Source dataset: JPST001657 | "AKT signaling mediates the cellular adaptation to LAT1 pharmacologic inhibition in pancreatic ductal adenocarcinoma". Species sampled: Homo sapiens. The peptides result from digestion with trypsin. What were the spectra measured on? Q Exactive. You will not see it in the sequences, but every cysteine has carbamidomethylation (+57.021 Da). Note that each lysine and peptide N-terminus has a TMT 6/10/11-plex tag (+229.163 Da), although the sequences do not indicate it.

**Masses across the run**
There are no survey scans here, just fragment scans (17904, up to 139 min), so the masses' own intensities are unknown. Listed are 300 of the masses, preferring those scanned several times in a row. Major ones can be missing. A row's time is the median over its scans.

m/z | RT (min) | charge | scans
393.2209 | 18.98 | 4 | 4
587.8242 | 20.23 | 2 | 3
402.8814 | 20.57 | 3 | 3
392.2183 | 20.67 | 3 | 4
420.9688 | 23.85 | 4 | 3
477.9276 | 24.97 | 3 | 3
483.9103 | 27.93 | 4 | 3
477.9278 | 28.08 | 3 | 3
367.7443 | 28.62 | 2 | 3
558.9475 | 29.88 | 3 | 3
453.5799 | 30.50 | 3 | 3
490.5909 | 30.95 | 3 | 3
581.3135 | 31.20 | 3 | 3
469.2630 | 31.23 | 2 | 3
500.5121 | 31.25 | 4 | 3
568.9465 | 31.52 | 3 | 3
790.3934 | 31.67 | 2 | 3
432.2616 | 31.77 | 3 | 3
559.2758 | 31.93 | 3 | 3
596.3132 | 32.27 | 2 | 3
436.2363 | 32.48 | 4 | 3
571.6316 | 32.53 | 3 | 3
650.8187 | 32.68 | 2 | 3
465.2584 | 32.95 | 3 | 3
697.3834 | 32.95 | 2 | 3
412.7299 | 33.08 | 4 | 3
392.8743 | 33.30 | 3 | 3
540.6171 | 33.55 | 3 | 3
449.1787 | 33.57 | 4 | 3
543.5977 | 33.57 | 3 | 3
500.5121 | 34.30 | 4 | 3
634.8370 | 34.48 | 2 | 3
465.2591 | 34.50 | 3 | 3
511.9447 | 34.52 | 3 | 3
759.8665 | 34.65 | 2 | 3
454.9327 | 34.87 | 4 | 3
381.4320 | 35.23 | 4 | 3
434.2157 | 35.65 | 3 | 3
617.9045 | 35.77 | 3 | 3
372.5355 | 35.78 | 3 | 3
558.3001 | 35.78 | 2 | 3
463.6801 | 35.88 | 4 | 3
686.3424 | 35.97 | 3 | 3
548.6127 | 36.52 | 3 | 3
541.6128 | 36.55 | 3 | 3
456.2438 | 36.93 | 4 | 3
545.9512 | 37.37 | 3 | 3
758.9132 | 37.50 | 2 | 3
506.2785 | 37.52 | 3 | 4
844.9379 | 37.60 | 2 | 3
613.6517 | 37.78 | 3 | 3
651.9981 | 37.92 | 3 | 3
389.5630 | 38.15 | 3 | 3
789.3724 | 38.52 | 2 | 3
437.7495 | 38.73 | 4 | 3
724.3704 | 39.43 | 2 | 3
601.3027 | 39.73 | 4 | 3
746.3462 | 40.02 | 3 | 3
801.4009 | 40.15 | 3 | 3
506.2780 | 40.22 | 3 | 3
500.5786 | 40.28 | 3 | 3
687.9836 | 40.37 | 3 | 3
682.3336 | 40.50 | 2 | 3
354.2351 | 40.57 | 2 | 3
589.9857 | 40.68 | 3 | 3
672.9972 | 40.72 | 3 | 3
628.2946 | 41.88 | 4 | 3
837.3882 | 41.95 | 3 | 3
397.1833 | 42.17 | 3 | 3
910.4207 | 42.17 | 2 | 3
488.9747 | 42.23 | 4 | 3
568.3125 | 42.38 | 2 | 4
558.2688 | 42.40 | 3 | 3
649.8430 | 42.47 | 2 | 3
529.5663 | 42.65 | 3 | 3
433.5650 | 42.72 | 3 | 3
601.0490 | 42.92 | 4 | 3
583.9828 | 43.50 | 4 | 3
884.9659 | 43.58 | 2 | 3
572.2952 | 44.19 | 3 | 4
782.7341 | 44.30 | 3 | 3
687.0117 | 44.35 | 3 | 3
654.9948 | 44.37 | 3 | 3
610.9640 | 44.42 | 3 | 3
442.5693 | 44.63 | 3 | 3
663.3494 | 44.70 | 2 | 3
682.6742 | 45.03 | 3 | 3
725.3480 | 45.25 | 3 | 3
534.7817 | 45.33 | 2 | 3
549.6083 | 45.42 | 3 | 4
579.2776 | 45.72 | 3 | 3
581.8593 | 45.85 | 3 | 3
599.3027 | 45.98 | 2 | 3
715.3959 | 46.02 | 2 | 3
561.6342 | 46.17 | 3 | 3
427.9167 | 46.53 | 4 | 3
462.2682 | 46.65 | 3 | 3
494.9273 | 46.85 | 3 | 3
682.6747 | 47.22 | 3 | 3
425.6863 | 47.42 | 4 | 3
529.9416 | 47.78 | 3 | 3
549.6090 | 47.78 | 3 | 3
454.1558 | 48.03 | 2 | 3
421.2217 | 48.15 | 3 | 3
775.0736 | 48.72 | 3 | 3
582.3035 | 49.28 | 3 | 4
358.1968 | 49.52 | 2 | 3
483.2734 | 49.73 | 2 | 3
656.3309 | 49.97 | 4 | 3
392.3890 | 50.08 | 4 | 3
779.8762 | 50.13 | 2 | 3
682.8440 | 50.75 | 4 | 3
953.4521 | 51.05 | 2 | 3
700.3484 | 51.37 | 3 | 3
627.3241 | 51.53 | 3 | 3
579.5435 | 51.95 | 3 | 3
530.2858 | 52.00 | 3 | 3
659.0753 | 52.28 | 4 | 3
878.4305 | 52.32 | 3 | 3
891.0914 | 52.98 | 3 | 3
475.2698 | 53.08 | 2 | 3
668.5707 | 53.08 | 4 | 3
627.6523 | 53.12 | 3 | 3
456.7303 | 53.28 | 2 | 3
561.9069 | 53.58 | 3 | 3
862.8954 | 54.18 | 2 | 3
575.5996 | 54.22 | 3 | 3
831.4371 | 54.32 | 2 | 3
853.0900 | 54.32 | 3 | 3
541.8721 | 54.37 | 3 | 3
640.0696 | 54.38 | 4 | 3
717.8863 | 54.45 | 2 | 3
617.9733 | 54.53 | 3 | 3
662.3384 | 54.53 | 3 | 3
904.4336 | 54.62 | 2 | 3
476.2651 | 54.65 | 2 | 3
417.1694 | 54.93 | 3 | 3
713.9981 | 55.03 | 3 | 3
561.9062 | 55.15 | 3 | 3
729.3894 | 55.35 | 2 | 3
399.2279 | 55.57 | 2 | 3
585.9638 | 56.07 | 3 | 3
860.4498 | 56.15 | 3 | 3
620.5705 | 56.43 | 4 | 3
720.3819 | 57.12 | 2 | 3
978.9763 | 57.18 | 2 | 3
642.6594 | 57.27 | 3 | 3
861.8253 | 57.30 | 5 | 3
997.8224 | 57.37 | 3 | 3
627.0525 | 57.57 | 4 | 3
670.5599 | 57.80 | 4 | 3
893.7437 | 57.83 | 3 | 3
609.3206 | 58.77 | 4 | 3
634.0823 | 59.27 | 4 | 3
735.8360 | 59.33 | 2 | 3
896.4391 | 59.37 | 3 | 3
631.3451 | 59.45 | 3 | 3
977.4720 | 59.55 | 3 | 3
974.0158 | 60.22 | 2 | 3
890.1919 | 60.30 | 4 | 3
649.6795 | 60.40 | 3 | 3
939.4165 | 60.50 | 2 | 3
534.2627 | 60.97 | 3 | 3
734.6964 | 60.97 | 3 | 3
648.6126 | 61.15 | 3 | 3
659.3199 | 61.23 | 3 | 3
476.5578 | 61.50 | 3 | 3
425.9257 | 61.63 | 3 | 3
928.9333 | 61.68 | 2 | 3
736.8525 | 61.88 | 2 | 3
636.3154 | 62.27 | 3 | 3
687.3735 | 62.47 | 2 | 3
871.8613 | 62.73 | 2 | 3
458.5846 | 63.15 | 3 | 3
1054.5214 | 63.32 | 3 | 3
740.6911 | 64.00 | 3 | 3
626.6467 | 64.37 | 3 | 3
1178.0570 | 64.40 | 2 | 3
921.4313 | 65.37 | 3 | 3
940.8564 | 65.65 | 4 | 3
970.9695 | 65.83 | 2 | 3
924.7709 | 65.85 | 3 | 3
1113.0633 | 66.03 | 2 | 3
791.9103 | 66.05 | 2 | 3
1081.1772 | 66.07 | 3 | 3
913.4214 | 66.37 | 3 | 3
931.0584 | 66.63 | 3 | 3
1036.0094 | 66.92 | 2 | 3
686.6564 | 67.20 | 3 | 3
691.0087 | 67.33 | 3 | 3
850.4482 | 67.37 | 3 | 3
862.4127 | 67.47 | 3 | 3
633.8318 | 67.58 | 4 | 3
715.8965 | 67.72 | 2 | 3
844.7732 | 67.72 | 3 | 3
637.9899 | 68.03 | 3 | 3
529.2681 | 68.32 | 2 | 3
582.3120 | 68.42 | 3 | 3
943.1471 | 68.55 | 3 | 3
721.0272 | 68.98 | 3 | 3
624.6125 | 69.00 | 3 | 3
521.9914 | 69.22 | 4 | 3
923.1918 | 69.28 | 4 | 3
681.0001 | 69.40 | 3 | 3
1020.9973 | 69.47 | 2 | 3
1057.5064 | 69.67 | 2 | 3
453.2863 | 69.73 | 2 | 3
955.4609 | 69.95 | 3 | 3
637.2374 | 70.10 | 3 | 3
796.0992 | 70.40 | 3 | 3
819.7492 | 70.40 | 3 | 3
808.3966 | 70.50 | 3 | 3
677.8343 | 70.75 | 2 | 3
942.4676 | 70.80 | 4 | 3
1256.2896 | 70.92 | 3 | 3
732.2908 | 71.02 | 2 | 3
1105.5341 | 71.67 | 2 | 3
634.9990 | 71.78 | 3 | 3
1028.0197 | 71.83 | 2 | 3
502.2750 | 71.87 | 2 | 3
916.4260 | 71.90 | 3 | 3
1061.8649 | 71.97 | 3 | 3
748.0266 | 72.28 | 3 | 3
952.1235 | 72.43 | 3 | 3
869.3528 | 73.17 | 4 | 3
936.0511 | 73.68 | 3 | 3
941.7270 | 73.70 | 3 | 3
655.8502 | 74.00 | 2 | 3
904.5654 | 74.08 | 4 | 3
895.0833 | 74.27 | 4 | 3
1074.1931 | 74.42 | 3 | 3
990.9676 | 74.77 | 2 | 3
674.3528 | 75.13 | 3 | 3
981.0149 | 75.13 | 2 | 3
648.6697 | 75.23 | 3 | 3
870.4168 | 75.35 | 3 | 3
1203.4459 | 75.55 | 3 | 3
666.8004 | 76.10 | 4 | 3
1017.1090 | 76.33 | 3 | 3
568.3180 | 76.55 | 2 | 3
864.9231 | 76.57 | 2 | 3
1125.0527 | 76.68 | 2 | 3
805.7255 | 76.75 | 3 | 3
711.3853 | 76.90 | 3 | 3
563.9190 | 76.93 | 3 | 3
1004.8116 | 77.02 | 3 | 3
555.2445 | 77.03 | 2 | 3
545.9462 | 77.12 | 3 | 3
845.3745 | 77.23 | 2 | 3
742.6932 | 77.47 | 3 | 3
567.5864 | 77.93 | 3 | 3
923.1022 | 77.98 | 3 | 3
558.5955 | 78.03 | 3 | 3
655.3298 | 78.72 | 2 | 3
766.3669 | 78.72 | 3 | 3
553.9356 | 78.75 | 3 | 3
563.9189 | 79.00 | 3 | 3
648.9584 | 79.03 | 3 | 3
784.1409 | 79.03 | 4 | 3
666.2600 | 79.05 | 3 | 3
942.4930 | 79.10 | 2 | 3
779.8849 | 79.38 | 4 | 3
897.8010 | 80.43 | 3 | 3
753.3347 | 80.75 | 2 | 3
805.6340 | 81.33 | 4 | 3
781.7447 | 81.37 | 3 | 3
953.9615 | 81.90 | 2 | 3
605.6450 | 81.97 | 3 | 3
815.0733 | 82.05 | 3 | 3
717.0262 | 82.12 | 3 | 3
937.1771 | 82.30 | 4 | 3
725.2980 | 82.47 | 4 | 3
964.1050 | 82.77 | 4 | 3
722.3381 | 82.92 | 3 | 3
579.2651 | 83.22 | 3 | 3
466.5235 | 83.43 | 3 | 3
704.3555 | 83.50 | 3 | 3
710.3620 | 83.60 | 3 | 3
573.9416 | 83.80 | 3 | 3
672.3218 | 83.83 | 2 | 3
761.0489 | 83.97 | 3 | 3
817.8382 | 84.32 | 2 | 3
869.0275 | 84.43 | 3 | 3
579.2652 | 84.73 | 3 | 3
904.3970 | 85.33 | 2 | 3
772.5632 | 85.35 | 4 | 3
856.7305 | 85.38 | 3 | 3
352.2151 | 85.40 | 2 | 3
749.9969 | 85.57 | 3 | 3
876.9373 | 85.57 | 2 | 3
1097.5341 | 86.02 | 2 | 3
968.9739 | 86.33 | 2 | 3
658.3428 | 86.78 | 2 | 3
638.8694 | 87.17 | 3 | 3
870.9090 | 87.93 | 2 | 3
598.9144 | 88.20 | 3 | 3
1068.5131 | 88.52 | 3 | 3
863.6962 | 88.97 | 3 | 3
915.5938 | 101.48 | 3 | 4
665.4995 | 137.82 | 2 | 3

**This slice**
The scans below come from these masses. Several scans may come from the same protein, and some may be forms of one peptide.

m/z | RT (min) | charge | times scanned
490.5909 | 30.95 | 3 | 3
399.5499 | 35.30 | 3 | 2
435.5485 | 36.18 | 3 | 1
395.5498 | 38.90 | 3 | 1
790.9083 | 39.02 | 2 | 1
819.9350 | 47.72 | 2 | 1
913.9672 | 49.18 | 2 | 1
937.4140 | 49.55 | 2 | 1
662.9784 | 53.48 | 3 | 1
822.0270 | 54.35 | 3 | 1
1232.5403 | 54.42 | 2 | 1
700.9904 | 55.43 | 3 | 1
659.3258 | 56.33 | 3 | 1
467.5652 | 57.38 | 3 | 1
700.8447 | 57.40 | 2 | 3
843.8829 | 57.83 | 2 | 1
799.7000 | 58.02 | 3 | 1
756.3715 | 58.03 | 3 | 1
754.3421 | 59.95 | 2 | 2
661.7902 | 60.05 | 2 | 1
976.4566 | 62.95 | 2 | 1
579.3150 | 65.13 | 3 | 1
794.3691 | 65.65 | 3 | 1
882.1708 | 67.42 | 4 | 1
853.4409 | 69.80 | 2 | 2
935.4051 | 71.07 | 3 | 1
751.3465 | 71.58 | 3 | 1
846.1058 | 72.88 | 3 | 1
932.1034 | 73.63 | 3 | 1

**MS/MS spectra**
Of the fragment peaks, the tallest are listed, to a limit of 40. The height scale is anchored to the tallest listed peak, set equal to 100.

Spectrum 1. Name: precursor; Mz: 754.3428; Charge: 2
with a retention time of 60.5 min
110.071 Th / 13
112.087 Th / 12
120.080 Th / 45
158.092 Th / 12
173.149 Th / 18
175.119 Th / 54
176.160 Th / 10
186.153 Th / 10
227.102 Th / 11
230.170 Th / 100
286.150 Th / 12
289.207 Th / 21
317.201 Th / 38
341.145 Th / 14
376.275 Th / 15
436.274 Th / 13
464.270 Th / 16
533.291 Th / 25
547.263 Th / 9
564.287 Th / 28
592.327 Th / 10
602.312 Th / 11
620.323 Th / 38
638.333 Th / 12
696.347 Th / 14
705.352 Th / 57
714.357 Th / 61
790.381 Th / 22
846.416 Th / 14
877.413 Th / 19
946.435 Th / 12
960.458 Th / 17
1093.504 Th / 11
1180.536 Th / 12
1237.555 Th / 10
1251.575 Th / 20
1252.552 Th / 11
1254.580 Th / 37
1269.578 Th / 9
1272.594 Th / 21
Peak assignments: 112.087 imm. R-NH3, 120.080 imm. F, 158.092 y1-NH3, 175.119 y1, 227.102 int PE, 230.170 tag ion, 286.150 y2-NH3, 289.207 a1, 317.201 b1, 341.145 int PEN, 436.274 a2, 464.270 b2, 533.291 b3-H3PO4, 547.263 y4-NH3, 564.287 y4, 620.323 b4-H3PO4, 705.352 parent-H3PO4++, 790.381 y6, 846.416 b6-H3PO4, 877.413 y7, 946.435 y8-H3PO4, 960.458 b7-H3PO4, 1093.504 y9-H3PO4
Leading candidate: SFS(ph)SPENFQR (fairly confident)
Source protein: RNA-binding protein 7 (RBM7, Q9Y580)

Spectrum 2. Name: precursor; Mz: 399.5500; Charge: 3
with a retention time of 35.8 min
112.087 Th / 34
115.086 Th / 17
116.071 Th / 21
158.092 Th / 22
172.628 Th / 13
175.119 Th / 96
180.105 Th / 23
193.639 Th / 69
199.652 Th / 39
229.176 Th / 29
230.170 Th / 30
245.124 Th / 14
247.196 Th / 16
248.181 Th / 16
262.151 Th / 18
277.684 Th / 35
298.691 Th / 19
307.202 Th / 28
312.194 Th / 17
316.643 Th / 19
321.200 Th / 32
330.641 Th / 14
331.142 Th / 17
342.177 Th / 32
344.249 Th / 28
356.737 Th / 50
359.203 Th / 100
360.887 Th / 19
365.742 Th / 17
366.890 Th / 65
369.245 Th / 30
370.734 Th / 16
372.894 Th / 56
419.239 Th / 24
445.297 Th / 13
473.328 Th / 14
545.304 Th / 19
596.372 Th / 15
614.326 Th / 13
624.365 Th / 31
Peak assignments: 112.087 imm. R-NH3, 158.092 y1-NH3, 175.119 y1, 180.105 y3++, 193.639 b1++, 230.170 tag ion, 245.124 y2-NH3, 262.151 y2, 277.684 b3-H3PO4++, 321.200 b4-H3PO4++, 342.177 y3-NH3, 359.203 y3, 366.890 parent-H3PO4+++, 370.734 b5-H3PO4++, 545.304 y5, 614.326 y6-H3PO4
Leading candidate: RVS(ph)SVPSR (confident)
Source protein: Plakophilin-4 (PKP4, Q99569)

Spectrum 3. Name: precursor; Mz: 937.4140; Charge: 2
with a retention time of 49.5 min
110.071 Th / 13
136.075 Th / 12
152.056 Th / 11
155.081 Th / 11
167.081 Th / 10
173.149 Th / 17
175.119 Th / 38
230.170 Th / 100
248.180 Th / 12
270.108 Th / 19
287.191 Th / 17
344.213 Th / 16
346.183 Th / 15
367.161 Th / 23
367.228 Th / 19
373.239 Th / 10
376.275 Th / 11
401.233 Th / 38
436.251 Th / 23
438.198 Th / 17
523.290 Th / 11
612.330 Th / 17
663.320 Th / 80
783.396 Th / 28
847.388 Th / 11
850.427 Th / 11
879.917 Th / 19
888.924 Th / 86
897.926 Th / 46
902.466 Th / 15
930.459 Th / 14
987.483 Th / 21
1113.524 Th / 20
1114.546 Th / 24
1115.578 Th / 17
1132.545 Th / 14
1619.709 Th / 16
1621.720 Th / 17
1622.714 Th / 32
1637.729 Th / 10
Peak assignments: 136.075 imm. Y, 175.119 y1, 230.170 tag ion, 287.191 b1, 344.213 b2, 346.183 y4, 373.239 a3, 401.233 b3, 612.330 b6, 663.320 y7, 783.396 b8, 902.466 a9, 930.459 b9, 987.483 b10, 1113.524 b12-H3PO4
Leading candidate: GGGPGGGNFGGS(ph)PGYGGGR (confident)
Source protein: Heterogeneous nuclear ribonucleoproteins A2/B1 (HNRNPA2B1, P22626)

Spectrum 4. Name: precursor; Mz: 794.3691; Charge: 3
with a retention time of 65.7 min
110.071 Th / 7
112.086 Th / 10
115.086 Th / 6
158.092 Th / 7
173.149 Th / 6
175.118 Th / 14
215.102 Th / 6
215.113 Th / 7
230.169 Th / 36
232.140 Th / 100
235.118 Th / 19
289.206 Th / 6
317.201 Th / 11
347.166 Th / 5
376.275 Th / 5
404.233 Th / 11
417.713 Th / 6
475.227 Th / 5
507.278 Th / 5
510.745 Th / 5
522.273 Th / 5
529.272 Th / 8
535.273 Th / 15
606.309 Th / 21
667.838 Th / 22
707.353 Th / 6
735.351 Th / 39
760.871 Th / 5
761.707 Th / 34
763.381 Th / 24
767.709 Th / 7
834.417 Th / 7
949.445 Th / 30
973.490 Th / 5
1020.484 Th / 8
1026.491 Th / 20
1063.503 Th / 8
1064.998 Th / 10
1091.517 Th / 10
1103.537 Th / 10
Peak assignments: 110.071 imm. H, 112.086 imm. R-NH3, 158.092 y1-NH3, 175.118 y1, 215.102 int VD, 215.113 y2-NH3, 230.169 tag ion, 232.140 y2, 235.118 int PH, 289.206 a1, 317.201 b1, 347.166 y3, 404.233 b2, 507.278 a3, 529.272 y5-H3PO4, 535.273 b3, 606.309 b4, 667.838 y13-H3PO4++, 707.353 a5, 735.351 b5, 760.871 b13++, 761.707 parent-H3PO4+++, 763.381 y7-H3PO4, 834.417 b6, 949.445 b7, 1020.484 b8, 1026.491 b18-H3PO4++, 1091.517 b9
Leading candidate: SSMAEVDAAMAARPHS(ph)IDGR (confident)
Source protein: Heterogeneous nuclear ribonucleoproteins A2/B1 (HNRNPA2B1, P22626)

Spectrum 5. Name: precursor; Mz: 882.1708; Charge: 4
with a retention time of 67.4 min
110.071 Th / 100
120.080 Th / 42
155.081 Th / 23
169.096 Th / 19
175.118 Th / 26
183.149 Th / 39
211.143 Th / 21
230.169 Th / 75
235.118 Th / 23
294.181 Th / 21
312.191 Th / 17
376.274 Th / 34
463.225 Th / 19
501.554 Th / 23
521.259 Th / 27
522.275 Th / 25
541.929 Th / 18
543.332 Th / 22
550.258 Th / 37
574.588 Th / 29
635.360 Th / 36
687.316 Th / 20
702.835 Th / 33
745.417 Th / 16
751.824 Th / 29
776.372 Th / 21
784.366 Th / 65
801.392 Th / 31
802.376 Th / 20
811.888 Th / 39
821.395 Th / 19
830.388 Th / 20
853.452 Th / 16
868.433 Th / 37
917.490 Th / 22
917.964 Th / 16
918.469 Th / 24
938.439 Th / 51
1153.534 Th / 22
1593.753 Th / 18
Peak assignments: 110.071 imm. H, 120.080 imm. F, 155.081 int GP, 175.118 y1, 183.149 int PL-CO, 211.143 int PL, 230.169 tag ion, 235.118 int PH, 294.181 int PLT-H2O, 312.191 int PLT, 463.225 y5, 501.554 b10+++, 521.259 b7-H3PO4++, 550.258 y6, 687.316 y7, 702.835 b10-H3PO4++, 751.824 b10++, 776.372 b11-H3PO4++, 784.366 y8, 802.376 b5, 811.888 b12-H3PO4++, 868.433 b13-H3PO4++, 917.964 b14-H3PO4++, 918.469 b14-H3PO4++ isotope, 938.439 y10, 1153.534 y12, 1593.753 y16
Leading candidate: DNVEDRT(ph)PEHFALVPLTESQGPPHSGSGSR (fairly confident)
Source protein: AF4/FMR2 family member 1 (AFF1, P51825)

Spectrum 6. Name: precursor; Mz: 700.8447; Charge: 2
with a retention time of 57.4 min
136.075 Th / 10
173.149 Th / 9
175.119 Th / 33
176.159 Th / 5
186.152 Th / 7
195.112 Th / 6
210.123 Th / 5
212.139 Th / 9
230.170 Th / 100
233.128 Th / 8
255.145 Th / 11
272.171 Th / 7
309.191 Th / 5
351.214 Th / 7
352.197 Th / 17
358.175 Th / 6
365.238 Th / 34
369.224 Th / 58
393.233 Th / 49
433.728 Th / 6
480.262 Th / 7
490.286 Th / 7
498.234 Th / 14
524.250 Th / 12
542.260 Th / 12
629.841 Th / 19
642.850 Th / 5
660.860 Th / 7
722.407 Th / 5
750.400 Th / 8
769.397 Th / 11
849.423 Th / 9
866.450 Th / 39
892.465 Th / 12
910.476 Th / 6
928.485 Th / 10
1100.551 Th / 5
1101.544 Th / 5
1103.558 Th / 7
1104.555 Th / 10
Peak assignments: 136.075 imm. Y, 175.119 y1, 230.170 tag ion, 255.145 y2-NH3, 272.171 y2, 351.214 y3-H2O, 352.197 y3-NH3, 358.175 int PPY, 365.238 a1, 369.224 y3, 393.233 b1, 490.286 b2, 722.407 a4, 750.400 b4, 910.476 y8-H3PO4
Leading candidate: YPPYTT(ph)PPR (fairly confident); or YPPYT(ph)TPPR (doubtful)
Same sequence; the site is what is uncertain.
Source protein: Kinesin-like protein KIF1C (KIF1C, O43896)

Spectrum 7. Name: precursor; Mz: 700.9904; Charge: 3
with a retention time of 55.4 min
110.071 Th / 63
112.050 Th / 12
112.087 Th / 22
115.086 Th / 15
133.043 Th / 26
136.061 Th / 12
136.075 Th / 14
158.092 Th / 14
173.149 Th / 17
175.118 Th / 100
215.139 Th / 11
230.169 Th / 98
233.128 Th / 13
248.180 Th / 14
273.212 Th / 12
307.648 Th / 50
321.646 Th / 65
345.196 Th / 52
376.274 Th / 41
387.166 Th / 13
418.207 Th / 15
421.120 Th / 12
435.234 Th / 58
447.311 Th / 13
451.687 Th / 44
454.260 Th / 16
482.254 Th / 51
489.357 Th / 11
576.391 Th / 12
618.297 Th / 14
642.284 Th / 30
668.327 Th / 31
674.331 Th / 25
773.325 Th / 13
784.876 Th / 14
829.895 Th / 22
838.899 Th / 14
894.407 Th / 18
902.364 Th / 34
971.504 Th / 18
Peak assignments: 110.071 imm. H, 112.087 imm. R-NH3, 133.043 imm. C(cam), 136.075 imm. Y, 158.092 y1-NH3, 175.118 y1, 215.139 int IT, 230.169 tag ion, 321.646 b3++, 345.196 b1, 387.166 b4++, 418.207 y3-NH3, 421.120 int CME, 435.234 y3, 451.687 b5++, 454.260 a2, 482.254 b2, 618.297 y5-H3PO4, 642.284 b3, 668.327 parent-H3PO4+++, 773.325 b4, 784.876 b11-H3PO4++, 829.895 y13-H3PO4++, 902.364 b5
Leading candidate: DHCMEITIRNS(ph)PYR (confident)
Source protein: Cyclin-dependent kinase 11A (CDK11A, Q9UQ88)

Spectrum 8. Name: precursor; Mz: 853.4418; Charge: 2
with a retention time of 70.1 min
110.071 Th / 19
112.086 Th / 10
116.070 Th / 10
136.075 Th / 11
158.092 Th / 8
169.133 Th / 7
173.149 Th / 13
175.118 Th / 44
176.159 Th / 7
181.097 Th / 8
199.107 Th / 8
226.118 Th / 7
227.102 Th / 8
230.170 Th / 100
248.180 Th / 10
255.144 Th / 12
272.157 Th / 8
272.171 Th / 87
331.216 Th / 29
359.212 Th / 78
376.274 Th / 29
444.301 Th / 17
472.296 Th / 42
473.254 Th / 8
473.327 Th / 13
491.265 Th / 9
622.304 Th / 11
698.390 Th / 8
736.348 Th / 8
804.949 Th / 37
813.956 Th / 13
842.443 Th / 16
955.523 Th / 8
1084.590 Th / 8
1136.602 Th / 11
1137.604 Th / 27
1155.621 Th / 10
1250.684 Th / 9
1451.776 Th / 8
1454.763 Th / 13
Peak assignments: 112.086 imm. R-NH3, 158.092 y1-NH3, 175.118 y1, 199.107 int PE-CO, 227.102 int PE, 230.170 tag ion, 255.144 y2-NH3, 272.171 y2, 331.216 a1, 359.212 b1, 444.301 a2, 472.296 b2, 698.390 b4, 842.443 b6, 955.523 b7, 1136.602 y11-H3PO4
Leading candidate: ELPESGIQLGT(ph)PR (confident)
Source protein: Translation initiation factor eIF2B subunit delta (EIF2B4, Q9UI10)

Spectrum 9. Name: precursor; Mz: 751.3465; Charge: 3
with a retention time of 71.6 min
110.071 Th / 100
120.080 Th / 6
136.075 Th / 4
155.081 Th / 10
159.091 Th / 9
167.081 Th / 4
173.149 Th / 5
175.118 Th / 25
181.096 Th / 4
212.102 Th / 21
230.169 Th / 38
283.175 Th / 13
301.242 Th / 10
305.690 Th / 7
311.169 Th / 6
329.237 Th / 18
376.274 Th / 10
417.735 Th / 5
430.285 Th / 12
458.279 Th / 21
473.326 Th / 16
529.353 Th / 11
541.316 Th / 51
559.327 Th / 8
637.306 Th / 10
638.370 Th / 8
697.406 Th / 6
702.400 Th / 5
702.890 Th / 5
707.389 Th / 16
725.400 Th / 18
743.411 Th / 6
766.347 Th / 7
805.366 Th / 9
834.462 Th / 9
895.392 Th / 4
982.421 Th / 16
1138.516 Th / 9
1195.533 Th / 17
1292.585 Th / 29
Peak assignments: 110.071 imm. H, 120.080 imm. F, 155.081 int PG, 159.091 imm. W, 175.118 y1, 212.102 int PGG, 230.169 tag ion, 301.242 a1, 311.169 int PGGV, 329.237 b1, 430.285 a2, 458.279 b2, 541.316 b3-H3PO4, 637.306 y4, 638.370 b4-H3PO4, 725.400 b5-H3PO4, 766.347 y5, 805.366 b5-H2O, 895.392 y6, 982.421 y7, 1138.516 y9, 1195.533 y10, 1292.585 y11
Leading candidate: VET(ph)PSHPGGVSEEFWER (leaning); or VETPS(ph)HPGGVSEEFWER (doubtful)
Same sequence; the site is what is uncertain.
Source protein: Pre-mRNA-splicing factor ATP-dependent RNA helicase PRP16 (DHX38, Q92620)

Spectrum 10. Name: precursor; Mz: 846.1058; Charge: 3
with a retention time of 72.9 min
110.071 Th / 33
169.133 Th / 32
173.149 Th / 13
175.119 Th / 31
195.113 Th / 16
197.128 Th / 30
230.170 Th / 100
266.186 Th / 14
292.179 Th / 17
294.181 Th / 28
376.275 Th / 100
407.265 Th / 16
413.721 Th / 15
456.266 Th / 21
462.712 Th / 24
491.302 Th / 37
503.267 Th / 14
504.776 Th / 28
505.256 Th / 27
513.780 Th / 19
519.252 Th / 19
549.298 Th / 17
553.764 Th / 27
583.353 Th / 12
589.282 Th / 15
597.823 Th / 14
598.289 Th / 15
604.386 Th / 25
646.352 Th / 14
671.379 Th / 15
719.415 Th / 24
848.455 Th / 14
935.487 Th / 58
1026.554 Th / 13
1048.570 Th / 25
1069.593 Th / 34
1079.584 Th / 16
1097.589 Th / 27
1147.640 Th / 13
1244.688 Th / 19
Peak assignments: 169.133 int PV-CO, 195.113 int PP, 197.128 int PV, 230.170 tag ion, 292.179 b3-H3PO4++, 294.181 y3-NH3++, 376.275 y1, 407.265 int PPVL, 413.721 b5-H3PO4++, 462.712 b5++, 491.302 y2, 513.780 b7-H3PO4++, 519.252 b6++, 549.298 b8-H3PO4++, 553.764 b7-H2O++, 583.353 b3-H3PO4, 589.282 b8-H2O++, 597.823 b9-H3PO4++, 598.289 b8++, 604.386 y3, 646.352 b10-H3PO4++, 671.379 y10++, 719.415 y4, 848.455 y5, 935.487 y6, 1026.554 b7-H3PO4, 1048.570 y7, 1097.589 b8-H3PO4, 1147.640 y8, 1244.688 y9
Leading candidate: RQS(ph)ENISAPPVLSEDIDK (confident)
Source protein: DmX-like protein 2 (DMXL2, Q8TDJ6)

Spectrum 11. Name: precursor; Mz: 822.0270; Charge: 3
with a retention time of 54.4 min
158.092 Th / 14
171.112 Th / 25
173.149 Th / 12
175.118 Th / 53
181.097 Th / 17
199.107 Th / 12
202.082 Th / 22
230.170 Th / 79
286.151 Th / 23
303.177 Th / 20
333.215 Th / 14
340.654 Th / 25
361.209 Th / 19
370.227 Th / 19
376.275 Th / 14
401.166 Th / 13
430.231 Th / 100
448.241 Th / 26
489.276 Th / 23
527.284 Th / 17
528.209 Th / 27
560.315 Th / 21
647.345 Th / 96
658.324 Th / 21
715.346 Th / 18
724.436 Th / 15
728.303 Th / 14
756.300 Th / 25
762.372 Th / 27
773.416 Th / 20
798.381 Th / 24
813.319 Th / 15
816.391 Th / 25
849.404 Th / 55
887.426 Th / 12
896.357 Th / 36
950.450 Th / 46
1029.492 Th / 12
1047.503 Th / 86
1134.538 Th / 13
Peak assignments: 158.092 y1-NH3, 171.112 int PT-CO, 175.118 y1, 181.097 int PT-H2O, 199.107 int PT, 202.082 int SN, 230.170 tag ion, 286.151 y2-NH3, 303.177 y2, 333.215 a1, 361.209 b1, 401.166 int PTSD, 430.231 b2-H3PO4, 489.276 y4, 527.284 b3-H3PO4, 528.209 b2, 560.315 y5, 647.345 y6, 658.324 b4-H3PO4, 715.346 b5-H3PO4, 728.303 a4, 756.300 b4, 762.372 y7, 813.319 b5, 816.391 b6-H3PO4, 849.404 y8, 887.426 b7-H3PO4, 896.357 b6-H2O, 950.450 y9, 1029.492 y10-H2O, 1047.503 y10, 1134.538 y11
Leading candidate: MS(ph)PMGTASGSNSPTSDSASVQR (confident)
Source protein: AN1-type zinc finger protein 5 (ZFAND5, O76080)

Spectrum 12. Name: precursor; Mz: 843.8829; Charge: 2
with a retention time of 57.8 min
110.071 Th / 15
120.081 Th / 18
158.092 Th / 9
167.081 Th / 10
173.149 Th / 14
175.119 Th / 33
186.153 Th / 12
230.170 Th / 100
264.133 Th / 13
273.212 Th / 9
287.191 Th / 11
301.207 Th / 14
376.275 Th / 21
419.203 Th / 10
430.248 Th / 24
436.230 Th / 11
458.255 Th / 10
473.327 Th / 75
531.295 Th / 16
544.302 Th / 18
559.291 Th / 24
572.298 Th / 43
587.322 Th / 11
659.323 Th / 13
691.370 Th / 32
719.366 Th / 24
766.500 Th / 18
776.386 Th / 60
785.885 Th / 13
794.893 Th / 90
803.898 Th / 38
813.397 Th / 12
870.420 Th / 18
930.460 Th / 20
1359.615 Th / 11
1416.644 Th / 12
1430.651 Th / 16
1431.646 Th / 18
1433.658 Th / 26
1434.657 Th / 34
Peak assignments: 120.081 imm. F, 158.092 y1-NH3, 175.119 y1, 230.170 tag ion, 287.191 b1, 419.203 y3-NH3, 436.230 y3, 458.255 b4, 544.302 a5, 572.298 b5, 659.323 y6-H3PO4, 691.370 a6, 719.366 b6, 776.386 b7, 794.893 parent-H3PO4++, 813.397 y8-H3PO4, 870.420 y9-H3PO4, 930.460 b9
Leading candidate: GGGGNFGPGPGS(ph)NFR (confident)
Source protein: Heterogeneous nuclear ribonucleoproteins A2/B1 (HNRNPA2B1, P22626)

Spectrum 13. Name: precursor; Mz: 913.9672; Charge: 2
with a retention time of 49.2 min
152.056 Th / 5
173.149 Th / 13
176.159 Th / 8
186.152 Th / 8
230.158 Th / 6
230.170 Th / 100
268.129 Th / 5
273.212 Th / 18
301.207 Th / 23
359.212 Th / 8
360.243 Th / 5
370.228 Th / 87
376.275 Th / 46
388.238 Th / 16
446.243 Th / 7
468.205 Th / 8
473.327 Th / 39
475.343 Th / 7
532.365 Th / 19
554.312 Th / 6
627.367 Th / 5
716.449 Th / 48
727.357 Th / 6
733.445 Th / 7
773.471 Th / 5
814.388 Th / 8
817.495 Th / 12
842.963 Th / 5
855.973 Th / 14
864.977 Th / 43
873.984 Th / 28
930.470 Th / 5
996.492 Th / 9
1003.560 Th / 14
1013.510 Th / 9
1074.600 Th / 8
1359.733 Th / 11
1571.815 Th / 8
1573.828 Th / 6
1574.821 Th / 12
Peak assignments: 230.170 tag ion, 273.212 a1, 301.207 b1, 370.228 b2-H3PO4, 376.275 y1, 468.205 b2, 475.343 y2, 532.365 y3, 554.312 b4-H3PO4, 716.449 y5, 817.495 y6, 864.977 parent-H3PO4++, 1003.560 y8, 1013.510 b9-H3PO4, 1074.600 y9, 1359.733 y12
Leading candidate: AS(ph)PSTAGETPSGVK (fairly confident)
Source protein: Translation initiation factor eIF2B subunit delta (EIF2B4, Q9UI10)

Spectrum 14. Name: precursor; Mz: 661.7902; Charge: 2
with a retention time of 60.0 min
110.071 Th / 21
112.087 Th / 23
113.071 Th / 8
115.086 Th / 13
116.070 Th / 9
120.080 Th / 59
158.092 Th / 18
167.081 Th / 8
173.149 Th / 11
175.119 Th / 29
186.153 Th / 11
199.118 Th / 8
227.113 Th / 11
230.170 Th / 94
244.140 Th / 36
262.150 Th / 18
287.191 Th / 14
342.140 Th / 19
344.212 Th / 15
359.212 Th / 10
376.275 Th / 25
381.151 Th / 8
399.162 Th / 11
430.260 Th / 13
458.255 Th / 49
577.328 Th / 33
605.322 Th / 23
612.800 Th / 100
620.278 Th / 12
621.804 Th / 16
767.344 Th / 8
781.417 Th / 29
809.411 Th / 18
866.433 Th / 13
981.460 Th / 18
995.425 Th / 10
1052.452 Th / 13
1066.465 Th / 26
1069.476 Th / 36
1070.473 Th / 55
Peak assignments: 112.087 imm. R-NH3, 120.080 imm. F, 158.092 y1-NH3, 175.119 y1, 230.170 tag ion, 244.140 y2-H3PO4, 287.191 b1, 344.212 b2, 430.260 a3, 458.255 b3, 577.328 a4, 605.322 b4, 612.800 parent-H3PO4++, 620.278 y6-H3PO4, 767.344 y7-H3PO4, 781.417 a6, 809.411 b6, 866.433 b7, 981.460 b8
Leading candidate: GGNFGFGDS(ph)R (confident)
Source protein: Heterogeneous nuclear ribonucleoproteins A2/B1 (HNRNPA2B1, P22626)

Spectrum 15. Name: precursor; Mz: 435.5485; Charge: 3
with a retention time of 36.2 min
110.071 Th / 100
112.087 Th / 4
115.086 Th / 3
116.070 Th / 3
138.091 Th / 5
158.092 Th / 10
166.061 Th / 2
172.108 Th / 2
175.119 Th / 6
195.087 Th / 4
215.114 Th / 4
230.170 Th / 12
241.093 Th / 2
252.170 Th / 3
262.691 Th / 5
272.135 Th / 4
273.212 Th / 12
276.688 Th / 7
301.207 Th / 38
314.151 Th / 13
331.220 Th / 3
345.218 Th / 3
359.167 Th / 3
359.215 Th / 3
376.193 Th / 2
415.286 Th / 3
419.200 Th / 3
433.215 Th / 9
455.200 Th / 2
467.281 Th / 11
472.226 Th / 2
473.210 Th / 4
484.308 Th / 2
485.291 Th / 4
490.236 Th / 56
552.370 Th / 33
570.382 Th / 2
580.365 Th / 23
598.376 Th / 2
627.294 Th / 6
Peak assignments: 110.071 imm. H, 112.087 imm. R-NH3, 158.092 y1-NH3, 175.119 y1, 195.087 int HG, 215.114 y2-NH3, 230.170 tag ion, 272.135 y3-NH3, 273.212 a1, 301.207 b1, 314.151 y7++, 359.167 y4-NH3, 359.215 b5-H3PO4++, 376.193 y4, 433.215 y5, 467.281 b3-H3PO4, 472.226 y6-H2O, 473.210 y6-NH3, 490.236 y6, 580.365 b4-H3PO4, 627.294 y7
Leading candidate: APS(ph)IHGGSGGR (confident)
Source protein: Keratin, type I cytoskeletal 19 (KRT19, P08727) (or a close relative)

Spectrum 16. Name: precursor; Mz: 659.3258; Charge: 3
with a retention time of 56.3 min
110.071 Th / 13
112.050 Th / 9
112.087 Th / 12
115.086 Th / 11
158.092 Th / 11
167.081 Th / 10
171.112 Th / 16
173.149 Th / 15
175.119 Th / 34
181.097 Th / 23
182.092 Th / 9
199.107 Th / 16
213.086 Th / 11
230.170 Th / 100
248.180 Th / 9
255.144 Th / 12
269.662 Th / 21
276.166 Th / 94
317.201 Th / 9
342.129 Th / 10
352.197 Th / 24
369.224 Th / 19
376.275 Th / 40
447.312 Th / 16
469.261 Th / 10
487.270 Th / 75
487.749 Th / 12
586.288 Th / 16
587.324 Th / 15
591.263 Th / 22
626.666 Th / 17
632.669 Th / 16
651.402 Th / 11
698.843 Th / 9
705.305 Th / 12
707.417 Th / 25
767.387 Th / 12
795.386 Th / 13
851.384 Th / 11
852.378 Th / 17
Peak assignments: 112.087 imm. R-NH3, 158.092 y1-NH3, 175.119 y1, 230.170 tag ion, 255.144 y2-NH3, 352.197 y3-NH3, 369.224 y3, 487.749 b6++, 586.288 b8-H3PO4++, 591.263 b3, 626.666 parent-H3PO4+++, 698.843 b10-H3PO4++, 705.305 b4, 707.417 y6
Leading candidate: MDDNLRQS(ph)PQLPPR (confident)
Source protein: Metaxin-3 (MTX3, Q5HYI7)

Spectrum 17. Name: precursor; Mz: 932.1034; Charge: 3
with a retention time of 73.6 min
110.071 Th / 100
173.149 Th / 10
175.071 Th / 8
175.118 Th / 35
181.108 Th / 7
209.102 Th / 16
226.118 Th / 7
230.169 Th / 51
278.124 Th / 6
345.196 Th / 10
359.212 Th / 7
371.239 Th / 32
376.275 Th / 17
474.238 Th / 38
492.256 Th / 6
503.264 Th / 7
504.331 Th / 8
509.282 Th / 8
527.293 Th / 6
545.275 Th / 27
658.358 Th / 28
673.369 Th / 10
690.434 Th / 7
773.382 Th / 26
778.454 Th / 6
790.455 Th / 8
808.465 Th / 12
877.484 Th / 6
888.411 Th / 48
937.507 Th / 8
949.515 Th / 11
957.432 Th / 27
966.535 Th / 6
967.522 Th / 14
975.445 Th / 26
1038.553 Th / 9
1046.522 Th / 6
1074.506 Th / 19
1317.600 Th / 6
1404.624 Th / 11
Peak assignments: 110.071 imm. H, 175.071 int SS, 175.118 y1, 230.169 tag ion, 359.212 b1, 371.239 y3, 474.238 b2, 527.293 y5-H3PO4, 545.275 b3, 658.358 b4, 773.382 b5, 808.465 y8-H3PO4, 888.411 b6
Leading candidate: EDALDDNVSSSSVHDSPLASS(ph)PVR as its M+1 isotope (leaning); or EDALDDNVSSSSVHDSPLAS(ph)SPVR as its M+1 isotope (doubtful)
Same sequence; the site is what is uncertain.
Source protein: RANBP2-like and GRIP domain-containing protein 1 (RGPD1, P0DJD0) (or a close relative)

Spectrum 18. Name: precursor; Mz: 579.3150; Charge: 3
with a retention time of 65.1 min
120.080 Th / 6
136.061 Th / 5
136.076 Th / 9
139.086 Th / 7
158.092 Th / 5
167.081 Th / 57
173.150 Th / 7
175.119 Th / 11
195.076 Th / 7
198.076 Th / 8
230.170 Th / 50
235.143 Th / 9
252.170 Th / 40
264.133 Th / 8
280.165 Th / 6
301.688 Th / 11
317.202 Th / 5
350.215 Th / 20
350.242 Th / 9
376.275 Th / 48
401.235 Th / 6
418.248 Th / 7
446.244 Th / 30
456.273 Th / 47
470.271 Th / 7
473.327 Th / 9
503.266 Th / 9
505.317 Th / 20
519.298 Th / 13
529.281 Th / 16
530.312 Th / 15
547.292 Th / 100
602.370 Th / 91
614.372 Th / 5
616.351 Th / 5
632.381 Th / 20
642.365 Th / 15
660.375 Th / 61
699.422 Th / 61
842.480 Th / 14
Peak assignments: 230.170 tag ion, 301.688 y3++, 317.202 b1, 350.215 y4++, 376.275 y1, 418.248 a2, 446.244 b2, 505.317 y2, 519.298 a3, 529.281 b3-H2O, 547.292 b3, 602.370 y3, 632.381 a4, 642.365 b4-H2O, 660.375 b4, 699.422 y4, 842.480 b6-H3PO4
Leading candidate: SETILS(ph)PPPEK (confident)
Source protein: Core histone macro-H2A.2 (MACROH2A2, Q9P0M6)

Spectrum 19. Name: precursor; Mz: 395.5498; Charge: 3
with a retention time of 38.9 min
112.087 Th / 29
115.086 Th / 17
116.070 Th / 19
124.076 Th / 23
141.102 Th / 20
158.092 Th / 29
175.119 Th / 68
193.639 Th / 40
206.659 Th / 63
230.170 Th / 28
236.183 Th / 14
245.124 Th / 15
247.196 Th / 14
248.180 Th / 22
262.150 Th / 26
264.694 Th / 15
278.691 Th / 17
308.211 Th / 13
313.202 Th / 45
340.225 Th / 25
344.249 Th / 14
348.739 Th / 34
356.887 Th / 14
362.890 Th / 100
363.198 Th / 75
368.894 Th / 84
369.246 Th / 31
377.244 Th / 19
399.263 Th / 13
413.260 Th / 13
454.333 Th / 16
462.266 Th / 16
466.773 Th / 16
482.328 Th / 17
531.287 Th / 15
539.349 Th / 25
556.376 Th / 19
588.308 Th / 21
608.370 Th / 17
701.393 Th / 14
Peak assignments: 112.087 imm. R-NH3, 158.092 y1-NH3, 175.119 y1, 193.639 b1++, 230.170 tag ion, 245.124 y2-NH3, 262.150 y2, 278.691 b3++, 313.202 b4-H3PO4++, 362.890 parent-H3PO4+++, 363.198 y3, 413.260 b6-H3PO4++, 462.266 y4, 482.328 b2-NH3, 531.287 y5-H3PO4, 539.349 b3-NH3, 556.376 b3, 588.308 y6-H3PO4, 701.393 y7-H3PO4
Leading candidate: RIGS(ph)VTSR (confident)
Source protein: Plakophilin-4 (PKP4, Q99569)

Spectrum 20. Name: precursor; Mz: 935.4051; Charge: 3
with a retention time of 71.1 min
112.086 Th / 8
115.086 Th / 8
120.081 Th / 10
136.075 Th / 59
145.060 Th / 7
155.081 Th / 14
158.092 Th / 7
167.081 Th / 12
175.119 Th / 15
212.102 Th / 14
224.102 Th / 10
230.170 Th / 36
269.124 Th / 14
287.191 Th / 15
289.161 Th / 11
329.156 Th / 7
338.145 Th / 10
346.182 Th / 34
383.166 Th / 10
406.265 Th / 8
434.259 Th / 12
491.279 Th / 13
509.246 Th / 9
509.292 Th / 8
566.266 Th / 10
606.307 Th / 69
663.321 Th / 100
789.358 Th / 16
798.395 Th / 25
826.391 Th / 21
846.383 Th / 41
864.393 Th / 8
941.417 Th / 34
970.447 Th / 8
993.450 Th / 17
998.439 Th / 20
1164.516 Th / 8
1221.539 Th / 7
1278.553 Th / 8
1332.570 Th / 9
Against scan 3, the neutral mass is about 930.38 Da heavier. Shared peaks include that scan's b1, y1 and y4.
Peak assignments: 112.086 imm. R-NH3, 120.081 imm. F, 136.075 imm. Y, 155.081 int GP, 158.092 y1-NH3, 175.119 y1, 212.102 int GGP, 230.170 tag ion, 269.124 int GGGP, 287.191 b1, 289.161 y3, 329.156 y4-NH3, 346.182 y4, 383.166 int PGGGN, 406.265 a2, 434.259 b2, 491.279 b3, 509.246 y5, 566.266 y6, 606.307 b4, 663.321 b5, 789.358 y9-H3PO4, 798.395 a6, 826.391 b6, 846.383 y10-H3PO4, 993.450 y11-H3PO4, 1164.516 y13-H3PO4, 1221.539 y14-H3PO4, 1278.553 y15-H3PO4
Leading candidate: GFGDGYNGYGGGPGGGNFGGS(ph)PGYGGGR (confident)
Source protein: Heterogeneous nuclear ribonucleoproteins A2/B1 (HNRNPA2B1, P22626)

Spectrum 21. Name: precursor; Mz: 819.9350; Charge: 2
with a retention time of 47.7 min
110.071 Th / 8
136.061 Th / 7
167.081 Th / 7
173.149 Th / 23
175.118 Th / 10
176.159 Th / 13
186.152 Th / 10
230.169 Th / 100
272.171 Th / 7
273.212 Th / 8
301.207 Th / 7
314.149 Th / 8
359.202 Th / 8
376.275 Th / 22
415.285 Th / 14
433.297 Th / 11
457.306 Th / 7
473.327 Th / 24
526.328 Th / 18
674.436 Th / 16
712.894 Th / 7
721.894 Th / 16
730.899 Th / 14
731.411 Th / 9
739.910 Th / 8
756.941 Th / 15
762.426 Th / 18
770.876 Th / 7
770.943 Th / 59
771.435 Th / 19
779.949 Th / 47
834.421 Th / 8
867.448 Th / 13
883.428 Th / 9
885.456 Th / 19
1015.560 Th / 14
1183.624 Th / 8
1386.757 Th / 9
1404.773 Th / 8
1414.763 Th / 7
Peak assignments: 230.169 tag ion, 273.212 a1, 301.207 b1, 376.275 y1, 415.285 y2-H2O, 433.297 y2, 457.306 b2, 526.328 b3-H3PO4, 674.436 y4, 770.943 parent-H3PO4++, 867.448 b6-H3PO4, 1015.560 y7
Leading candidate: ARS(ph)PEDQLGK (confident)
Source protein: Protein TASOR (TASOR, Q9UK61)

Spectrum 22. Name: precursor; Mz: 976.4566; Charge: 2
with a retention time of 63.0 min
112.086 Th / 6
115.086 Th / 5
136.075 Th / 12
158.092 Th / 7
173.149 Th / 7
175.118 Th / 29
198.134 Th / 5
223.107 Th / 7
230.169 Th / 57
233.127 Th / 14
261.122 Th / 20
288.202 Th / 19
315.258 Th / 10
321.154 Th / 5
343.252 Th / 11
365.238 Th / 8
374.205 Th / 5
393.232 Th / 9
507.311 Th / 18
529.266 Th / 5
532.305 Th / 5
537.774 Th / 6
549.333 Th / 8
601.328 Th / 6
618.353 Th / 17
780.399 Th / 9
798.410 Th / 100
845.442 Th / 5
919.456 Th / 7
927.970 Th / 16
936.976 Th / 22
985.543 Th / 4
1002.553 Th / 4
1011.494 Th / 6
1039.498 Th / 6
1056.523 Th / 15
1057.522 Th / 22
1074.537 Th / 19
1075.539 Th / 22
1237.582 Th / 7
Peak assignments: 112.086 imm. R-NH3, 136.075 imm. Y, 158.092 y1-NH3, 175.118 y1, 230.169 tag ion, 233.127 int PY-CO, 261.122 int PY, 321.154 y2-NH3, 365.238 a1, 374.205 int PYL, 393.232 b1, 532.305 b2-NH3, 549.333 b2, 618.353 b3-H3PO4, 780.399 y6-H2O, 798.410 y6, 1056.523 b7-H3PO4
Leading candidate: YRS(ph)PEPDPYLSYR (tentative); or YRSPEPDPYLS(ph)YR (tentative)
Same sequence; the site is what is uncertain.
Source protein: Dual specificity protein kinase CLK3 (CLK3, P49761)

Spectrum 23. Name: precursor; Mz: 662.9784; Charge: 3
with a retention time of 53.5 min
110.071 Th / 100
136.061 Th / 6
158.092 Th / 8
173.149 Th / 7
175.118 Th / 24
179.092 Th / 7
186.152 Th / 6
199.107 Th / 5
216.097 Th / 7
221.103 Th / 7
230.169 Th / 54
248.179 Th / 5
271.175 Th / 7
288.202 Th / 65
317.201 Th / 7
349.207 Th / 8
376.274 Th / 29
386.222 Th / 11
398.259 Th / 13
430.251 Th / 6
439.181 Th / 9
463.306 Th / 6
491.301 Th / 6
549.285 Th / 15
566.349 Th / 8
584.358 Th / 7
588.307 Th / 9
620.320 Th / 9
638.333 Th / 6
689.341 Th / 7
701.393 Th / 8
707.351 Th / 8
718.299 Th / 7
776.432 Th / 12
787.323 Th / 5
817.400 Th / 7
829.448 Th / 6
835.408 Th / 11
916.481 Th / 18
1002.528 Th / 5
Peak assignments: 110.071 imm. H, 158.092 y1-NH3, 175.118 y1, 216.097 int SQ, 230.169 tag ion, 271.175 y2-NH3, 288.202 y2, 317.201 b1, 386.222 b2-H3PO4, 549.285 b3-H3PO4, 588.307 y5, 620.320 b4-H3PO4, 701.393 y6, 707.351 b5-H3PO4, 718.299 b4, 787.323 b5-H2O, 829.448 y7, 835.408 b6-H3PO4, 916.481 y8
Leading candidate: SS(ph)YASQHSQLGQDLR as its M+1 isotope (fairly confident)
Source protein: Plakophilin-4 (PKP4, Q99569)

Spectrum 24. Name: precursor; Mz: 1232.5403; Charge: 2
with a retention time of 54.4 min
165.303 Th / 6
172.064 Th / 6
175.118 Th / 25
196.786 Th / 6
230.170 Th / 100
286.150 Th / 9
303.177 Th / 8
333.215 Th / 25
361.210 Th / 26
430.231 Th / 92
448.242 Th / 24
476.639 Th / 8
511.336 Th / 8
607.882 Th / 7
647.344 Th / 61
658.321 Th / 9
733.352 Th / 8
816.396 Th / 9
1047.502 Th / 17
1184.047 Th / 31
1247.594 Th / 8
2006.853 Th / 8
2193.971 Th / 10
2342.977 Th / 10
Peak assignments: 175.118 y1, 230.170 tag ion, 286.150 y2-NH3, 303.177 y2, 333.215 a1, 361.210 b1, 430.231 b2-H2O, 448.242 b2, 647.344 y6, 658.321 b4-H2O, 733.352 b5, 816.396 b6-H2O, 1047.502 y10
Leading candidate: MSPMGTASGSNS(ph)PTSDSASVQR (tentative); or MSPMGT(ph)ASGSNSPTSDSASVQR (doubtful); or MSPMGTAS(ph)GSNSPTSDSASVQR (doubtful); or MSPMGTASGS(ph)NSPTSDSASVQR (doubtful)
Same sequence; the site is what is uncertain.
Source protein: AN1-type zinc finger protein 5 (ZFAND5, O76080), if the peptide is right

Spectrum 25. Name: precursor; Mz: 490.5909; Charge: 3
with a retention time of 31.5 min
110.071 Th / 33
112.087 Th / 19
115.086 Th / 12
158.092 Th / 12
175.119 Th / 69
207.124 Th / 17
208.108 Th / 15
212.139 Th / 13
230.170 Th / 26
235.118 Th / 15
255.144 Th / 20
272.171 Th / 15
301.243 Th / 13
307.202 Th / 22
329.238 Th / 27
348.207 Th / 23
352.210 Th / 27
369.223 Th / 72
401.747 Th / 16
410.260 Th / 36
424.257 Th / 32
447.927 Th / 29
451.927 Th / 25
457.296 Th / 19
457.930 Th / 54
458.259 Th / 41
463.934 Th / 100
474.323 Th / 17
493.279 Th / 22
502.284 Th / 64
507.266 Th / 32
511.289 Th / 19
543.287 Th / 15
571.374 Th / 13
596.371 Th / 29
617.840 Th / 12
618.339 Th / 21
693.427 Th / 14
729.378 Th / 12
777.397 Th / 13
Peak assignments: 110.071 imm. H, 112.087 imm. R-NH3, 158.092 y1-NH3, 175.119 y1, 207.124 int PH-CO, 230.170 tag ion, 235.118 int PH, 255.144 y2-NH3, 272.171 y2, 301.243 a1, 307.202 b3++, 329.238 b1, 369.223 y3, 424.257 b5++, 457.296 b2, 457.930 parent-H3PO4+++, 502.284 b7-H3PO4++, 596.371 b3-NH3, 693.427 b4-NH3
Leading candidate: VQRPHSS(ph)PPR (fairly confident)
Source protein: T-complex protein 11-like protein 1 (TCP11L1, Q9NUJ3)

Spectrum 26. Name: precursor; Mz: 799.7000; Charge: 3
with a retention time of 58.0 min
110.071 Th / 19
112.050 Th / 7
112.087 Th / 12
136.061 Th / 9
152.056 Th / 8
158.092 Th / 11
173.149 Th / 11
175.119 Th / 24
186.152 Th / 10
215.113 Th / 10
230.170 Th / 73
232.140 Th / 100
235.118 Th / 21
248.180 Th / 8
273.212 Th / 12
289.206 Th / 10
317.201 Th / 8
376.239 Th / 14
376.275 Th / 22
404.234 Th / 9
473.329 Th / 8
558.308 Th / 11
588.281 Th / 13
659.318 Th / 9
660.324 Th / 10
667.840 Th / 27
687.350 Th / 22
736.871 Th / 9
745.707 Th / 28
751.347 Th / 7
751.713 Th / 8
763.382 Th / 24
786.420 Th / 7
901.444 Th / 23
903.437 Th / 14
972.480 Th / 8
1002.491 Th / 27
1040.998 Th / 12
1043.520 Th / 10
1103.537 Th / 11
Relative to scan 4, this peptide measures about 15.99 Da heavier. Recurring here: that scan's b1, b2, y1 and y2. Shifted by that mass: scan 4's b5 to 751.347.
Peak assignments: 110.071 imm. H, 112.087 imm. R-NH3, 158.092 y1-NH3, 175.119 y1, 215.113 y2-NH3, 230.170 tag ion, 232.140 y2, 289.206 a1, 317.201 b1, 376.239 a2, 404.234 b2, 558.308 b4-CH4SO, 667.840 y13-H3PO4++, 687.350 b5-CH4SO, 751.347 b5, 763.382 y7-H3PO4, 786.420 b6-CH4SO, 901.444 b7-CH4SO, 972.480 b8-CH4SO, 1043.520 b9-CH4SO
Leading candidate: SSM(ox)AEVDAAMAARPHS(ph)IDGR (fairly confident)
Source protein: Heterogeneous nuclear ribonucleoproteins A2/B1 (HNRNPA2B1, P22626)

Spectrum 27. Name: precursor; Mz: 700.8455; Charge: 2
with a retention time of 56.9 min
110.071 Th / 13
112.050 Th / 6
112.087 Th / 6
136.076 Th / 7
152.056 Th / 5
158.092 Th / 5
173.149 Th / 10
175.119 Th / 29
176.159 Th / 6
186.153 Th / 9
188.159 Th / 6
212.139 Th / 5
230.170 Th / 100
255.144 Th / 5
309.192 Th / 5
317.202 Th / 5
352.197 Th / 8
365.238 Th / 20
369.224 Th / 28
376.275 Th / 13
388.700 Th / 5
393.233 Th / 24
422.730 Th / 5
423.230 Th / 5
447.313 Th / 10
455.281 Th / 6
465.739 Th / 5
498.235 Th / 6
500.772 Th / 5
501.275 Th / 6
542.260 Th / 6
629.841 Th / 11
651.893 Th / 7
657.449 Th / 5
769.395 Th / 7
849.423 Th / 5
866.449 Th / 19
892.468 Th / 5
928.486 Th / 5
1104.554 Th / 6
Same precursor as scan 6. The peaks in common include that scan's b1, y1 and y3.
Peak assignments: 112.087 imm. R-NH3, 136.076 imm. Y, 158.092 y1-NH3, 175.119 y1, 230.170 tag ion, 255.144 y2-NH3, 352.197 y3-NH3, 365.238 a1, 369.224 y3, 393.233 b1
Leading candidate: YPPYTT(ph)PPR (tentative); or YPPY(ph)TTPPR (doubtful); or YPPYT(ph)TPPR (doubtful)
Same sequence; the site is what is uncertain.
Source protein: Kinesin-like protein KIF1C (KIF1C, O43896)

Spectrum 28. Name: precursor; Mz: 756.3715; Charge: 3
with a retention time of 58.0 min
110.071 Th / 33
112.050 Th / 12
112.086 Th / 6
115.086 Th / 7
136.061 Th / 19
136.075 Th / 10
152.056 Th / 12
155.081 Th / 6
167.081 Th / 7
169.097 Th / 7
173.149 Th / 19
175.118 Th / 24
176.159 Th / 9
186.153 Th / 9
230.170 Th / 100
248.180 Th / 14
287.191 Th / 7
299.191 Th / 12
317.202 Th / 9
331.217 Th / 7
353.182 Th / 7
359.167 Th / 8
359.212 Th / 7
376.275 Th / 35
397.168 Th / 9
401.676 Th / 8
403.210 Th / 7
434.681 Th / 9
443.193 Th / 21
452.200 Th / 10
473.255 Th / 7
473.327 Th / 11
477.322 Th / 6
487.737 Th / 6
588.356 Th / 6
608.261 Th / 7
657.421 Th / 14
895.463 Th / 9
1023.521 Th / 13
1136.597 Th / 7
Peak assignments: 110.071 imm. H, 112.086 imm. R-NH3, 136.075 imm. Y, 175.118 y1, 230.170 tag ion, 397.168 b1, 401.676 b5++, 403.210 b6-H3PO4++, 443.193 b6-H2O++, 452.200 b6++, 608.261 b3, 895.463 y8, 1023.521 y9, 1136.597 y10
Leading candidate: S(ph)PNHGTVELQGSQTALYR (fairly confident)
Source protein: Plakophilin-4 (PKP4, Q99569)

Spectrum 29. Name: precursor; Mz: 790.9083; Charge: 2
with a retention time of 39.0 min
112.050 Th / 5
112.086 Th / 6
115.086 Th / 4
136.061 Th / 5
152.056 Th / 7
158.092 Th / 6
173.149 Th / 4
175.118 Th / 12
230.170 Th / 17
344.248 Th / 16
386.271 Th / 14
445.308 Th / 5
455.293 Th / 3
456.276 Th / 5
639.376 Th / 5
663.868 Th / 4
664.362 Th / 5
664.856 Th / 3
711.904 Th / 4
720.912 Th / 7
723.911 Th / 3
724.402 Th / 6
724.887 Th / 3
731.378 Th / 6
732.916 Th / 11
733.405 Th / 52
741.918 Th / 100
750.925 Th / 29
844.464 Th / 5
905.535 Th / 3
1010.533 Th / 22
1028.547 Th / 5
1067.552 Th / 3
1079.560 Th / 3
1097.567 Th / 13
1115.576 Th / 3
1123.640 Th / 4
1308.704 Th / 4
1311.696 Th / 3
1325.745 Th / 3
Peak assignments: 112.086 imm. R-NH3, 158.092 y1-NH3, 175.118 y1, 230.170 tag ion, 386.271 b1, 455.293 b2-H3PO4, 639.376 b4-H3PO4, 731.378 y7, 741.918 parent-H3PO4++, 844.464 y8, 1010.533 y10-H2O, 1028.547 y10, 1097.567 y11-H3PO4, 1123.640 b9-H3PO4
Leading candidate: RS(ph)PSIVASNQGR (leaning); or RSPS(ph)IVASNQGR (doubtful)
Same sequence; the site is what is uncertain.
Source protein: Actin filament-associated protein 1-like 1 (AFAP1L1, Q8TED9)

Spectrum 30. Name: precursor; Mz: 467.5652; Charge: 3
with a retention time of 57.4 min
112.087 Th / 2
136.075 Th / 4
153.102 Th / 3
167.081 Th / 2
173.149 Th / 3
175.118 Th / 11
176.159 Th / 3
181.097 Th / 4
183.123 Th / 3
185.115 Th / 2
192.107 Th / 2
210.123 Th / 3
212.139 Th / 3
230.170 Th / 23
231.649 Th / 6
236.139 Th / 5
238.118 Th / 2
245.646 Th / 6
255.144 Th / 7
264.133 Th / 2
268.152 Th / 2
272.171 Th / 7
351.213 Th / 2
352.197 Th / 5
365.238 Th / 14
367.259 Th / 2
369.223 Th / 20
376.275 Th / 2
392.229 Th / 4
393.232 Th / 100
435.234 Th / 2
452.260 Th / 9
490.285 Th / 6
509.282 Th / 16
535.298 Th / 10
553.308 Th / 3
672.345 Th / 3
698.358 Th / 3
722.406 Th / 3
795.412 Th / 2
The same neutral mass as scan 6, at another charge and at about the same time. The peaks in common include that scan's b1, b2, y1, y2 and y3.
Peak assignments: 112.087 imm. R-NH3, 136.075 imm. Y, 175.118 y1, 185.115 y3++, 230.170 tag ion, 255.144 y2-NH3, 272.171 y2, 351.213 y3-H2O, 352.197 y3-NH3, 365.238 a1, 369.223 y3, 393.232 b1, 452.260 y4-H3PO4, 490.285 b2, 553.308 y5-H3PO4
Leading candidate: YPPYTT(ph)PPR (fairly confident)
Source protein: Kinesin-like protein KIF1C (KIF1C, O43896)

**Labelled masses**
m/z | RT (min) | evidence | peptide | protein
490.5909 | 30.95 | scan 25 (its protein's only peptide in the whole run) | VQRPHSS(ph)PPR | TCP11L1 (rests on one peptide)
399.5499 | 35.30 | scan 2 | RVS(ph)SVPSR | PKP4
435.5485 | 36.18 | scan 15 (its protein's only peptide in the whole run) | APS(ph)IHGGSGGR | KRT19 (or a close relative) (rests on one peptide)
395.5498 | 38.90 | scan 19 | RIGS(ph)VTSR | PKP4
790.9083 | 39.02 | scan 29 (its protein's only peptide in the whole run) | RS(ph)PSIVASNQGR (site uncertain) | AFAP1L1 (rests on one peptide)
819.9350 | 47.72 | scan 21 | ARS(ph)PEDQLGK | TASOR
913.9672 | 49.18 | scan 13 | AS(ph)PSTAGETPSGVK | EIF2B4
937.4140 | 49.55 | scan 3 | GGGPGGGNFGGS(ph)PGYGGGR | HNRNPA2B1
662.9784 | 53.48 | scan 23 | SS(ph)YASQHSQLGQDLR as its M+1 isotope | PKP4
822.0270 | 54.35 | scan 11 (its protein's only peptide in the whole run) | MS(ph)PMGTASGSNSPTSDSASVQR | ZFAND5 (rests on one peptide)
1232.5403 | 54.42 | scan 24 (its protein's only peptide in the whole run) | MSPMGTASGSNS(ph)PTSDSASVQR (only a guess) | ZFAND5, if the peptide is right (rests on one peptide)
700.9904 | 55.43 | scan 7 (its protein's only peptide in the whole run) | DHCMEITIRNS(ph)PYR | CDK11A (rests on one peptide)
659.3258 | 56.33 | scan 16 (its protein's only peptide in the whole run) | MDDNLRQS(ph)PQLPPR | MTX3 (rests on one peptide)
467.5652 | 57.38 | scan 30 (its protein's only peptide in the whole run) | YPPYTT(ph)PPR | KIF1C (rests on one peptide)
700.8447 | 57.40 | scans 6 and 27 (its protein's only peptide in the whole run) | YPPYTT(ph)PPR (site uncertain) | KIF1C (rests on one peptide)
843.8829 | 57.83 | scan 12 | GGGGNFGPGPGS(ph)NFR | HNRNPA2B1
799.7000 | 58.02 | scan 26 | SSM(ox)AEVDAAMAARPHS(ph)IDGR | HNRNPA2B1
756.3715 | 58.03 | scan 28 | S(ph)PNHGTVELQGSQTALYR | PKP4
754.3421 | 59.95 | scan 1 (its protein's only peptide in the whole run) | SFS(ph)SPENFQR | RBM7 (rests on one peptide)
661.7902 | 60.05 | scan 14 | GGNFGFGDS(ph)R | HNRNPA2B1
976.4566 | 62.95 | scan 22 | YRS(ph)PEPDPYLSYR (site uncertain) | CLK3
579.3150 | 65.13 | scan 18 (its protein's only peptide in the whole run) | SETILS(ph)PPPEK | MACROH2A2 (rests on one peptide)
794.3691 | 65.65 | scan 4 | SSMAEVDAAMAARPHS(ph)IDGR | HNRNPA2B1
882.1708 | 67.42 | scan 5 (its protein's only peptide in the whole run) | DNVEDRT(ph)PEHFALVPLTESQGPPHSGSGSR | AFF1 (rests on one peptide)
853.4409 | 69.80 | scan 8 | ELPESGIQLGT(ph)PR | EIF2B4
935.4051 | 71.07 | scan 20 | GFGDGYNGYGGGPGGGNFGGS(ph)PGYGGGR | HNRNPA2B1
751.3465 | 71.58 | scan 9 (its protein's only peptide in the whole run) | VET(ph)PSHPGGVSEEFWER (site uncertain) | DHX38 (rests on one peptide)
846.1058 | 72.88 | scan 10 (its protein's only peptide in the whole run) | RQS(ph)ENISAPPVLSEDIDK | DMXL2 (rests on one peptide)
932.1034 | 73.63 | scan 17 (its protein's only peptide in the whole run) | EDALDDNVSSSSVHDSPLASS(ph)PVR as its M+1 isotope (site uncertain) | RGPD1 (or a close relative) (rests on one peptide)

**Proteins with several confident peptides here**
- Scans 2, 19, 23 and 28: 4 peptides of Plakophilin-4 (PKP4, Q99569). These scans cover residues 211-218, 287-294, 388-402 and 427-444 of its 1192 residues.
- Scans 3, 4, 12, 14, 20 and 26: 5 peptides of Heterogeneous nuclear ribonucleoproteins A2/B1 (HNRNPA2B1, P22626). These scans cover residues 70-89, 204-228 and 239-266 of its 353 residues.
- Scans 8 and 13: 2 peptides of Translation initiation factor eIF2B subunit delta (EIF2B4, Q9UI10). These scans cover residues 76-88 and 129-142 of its 523 residues.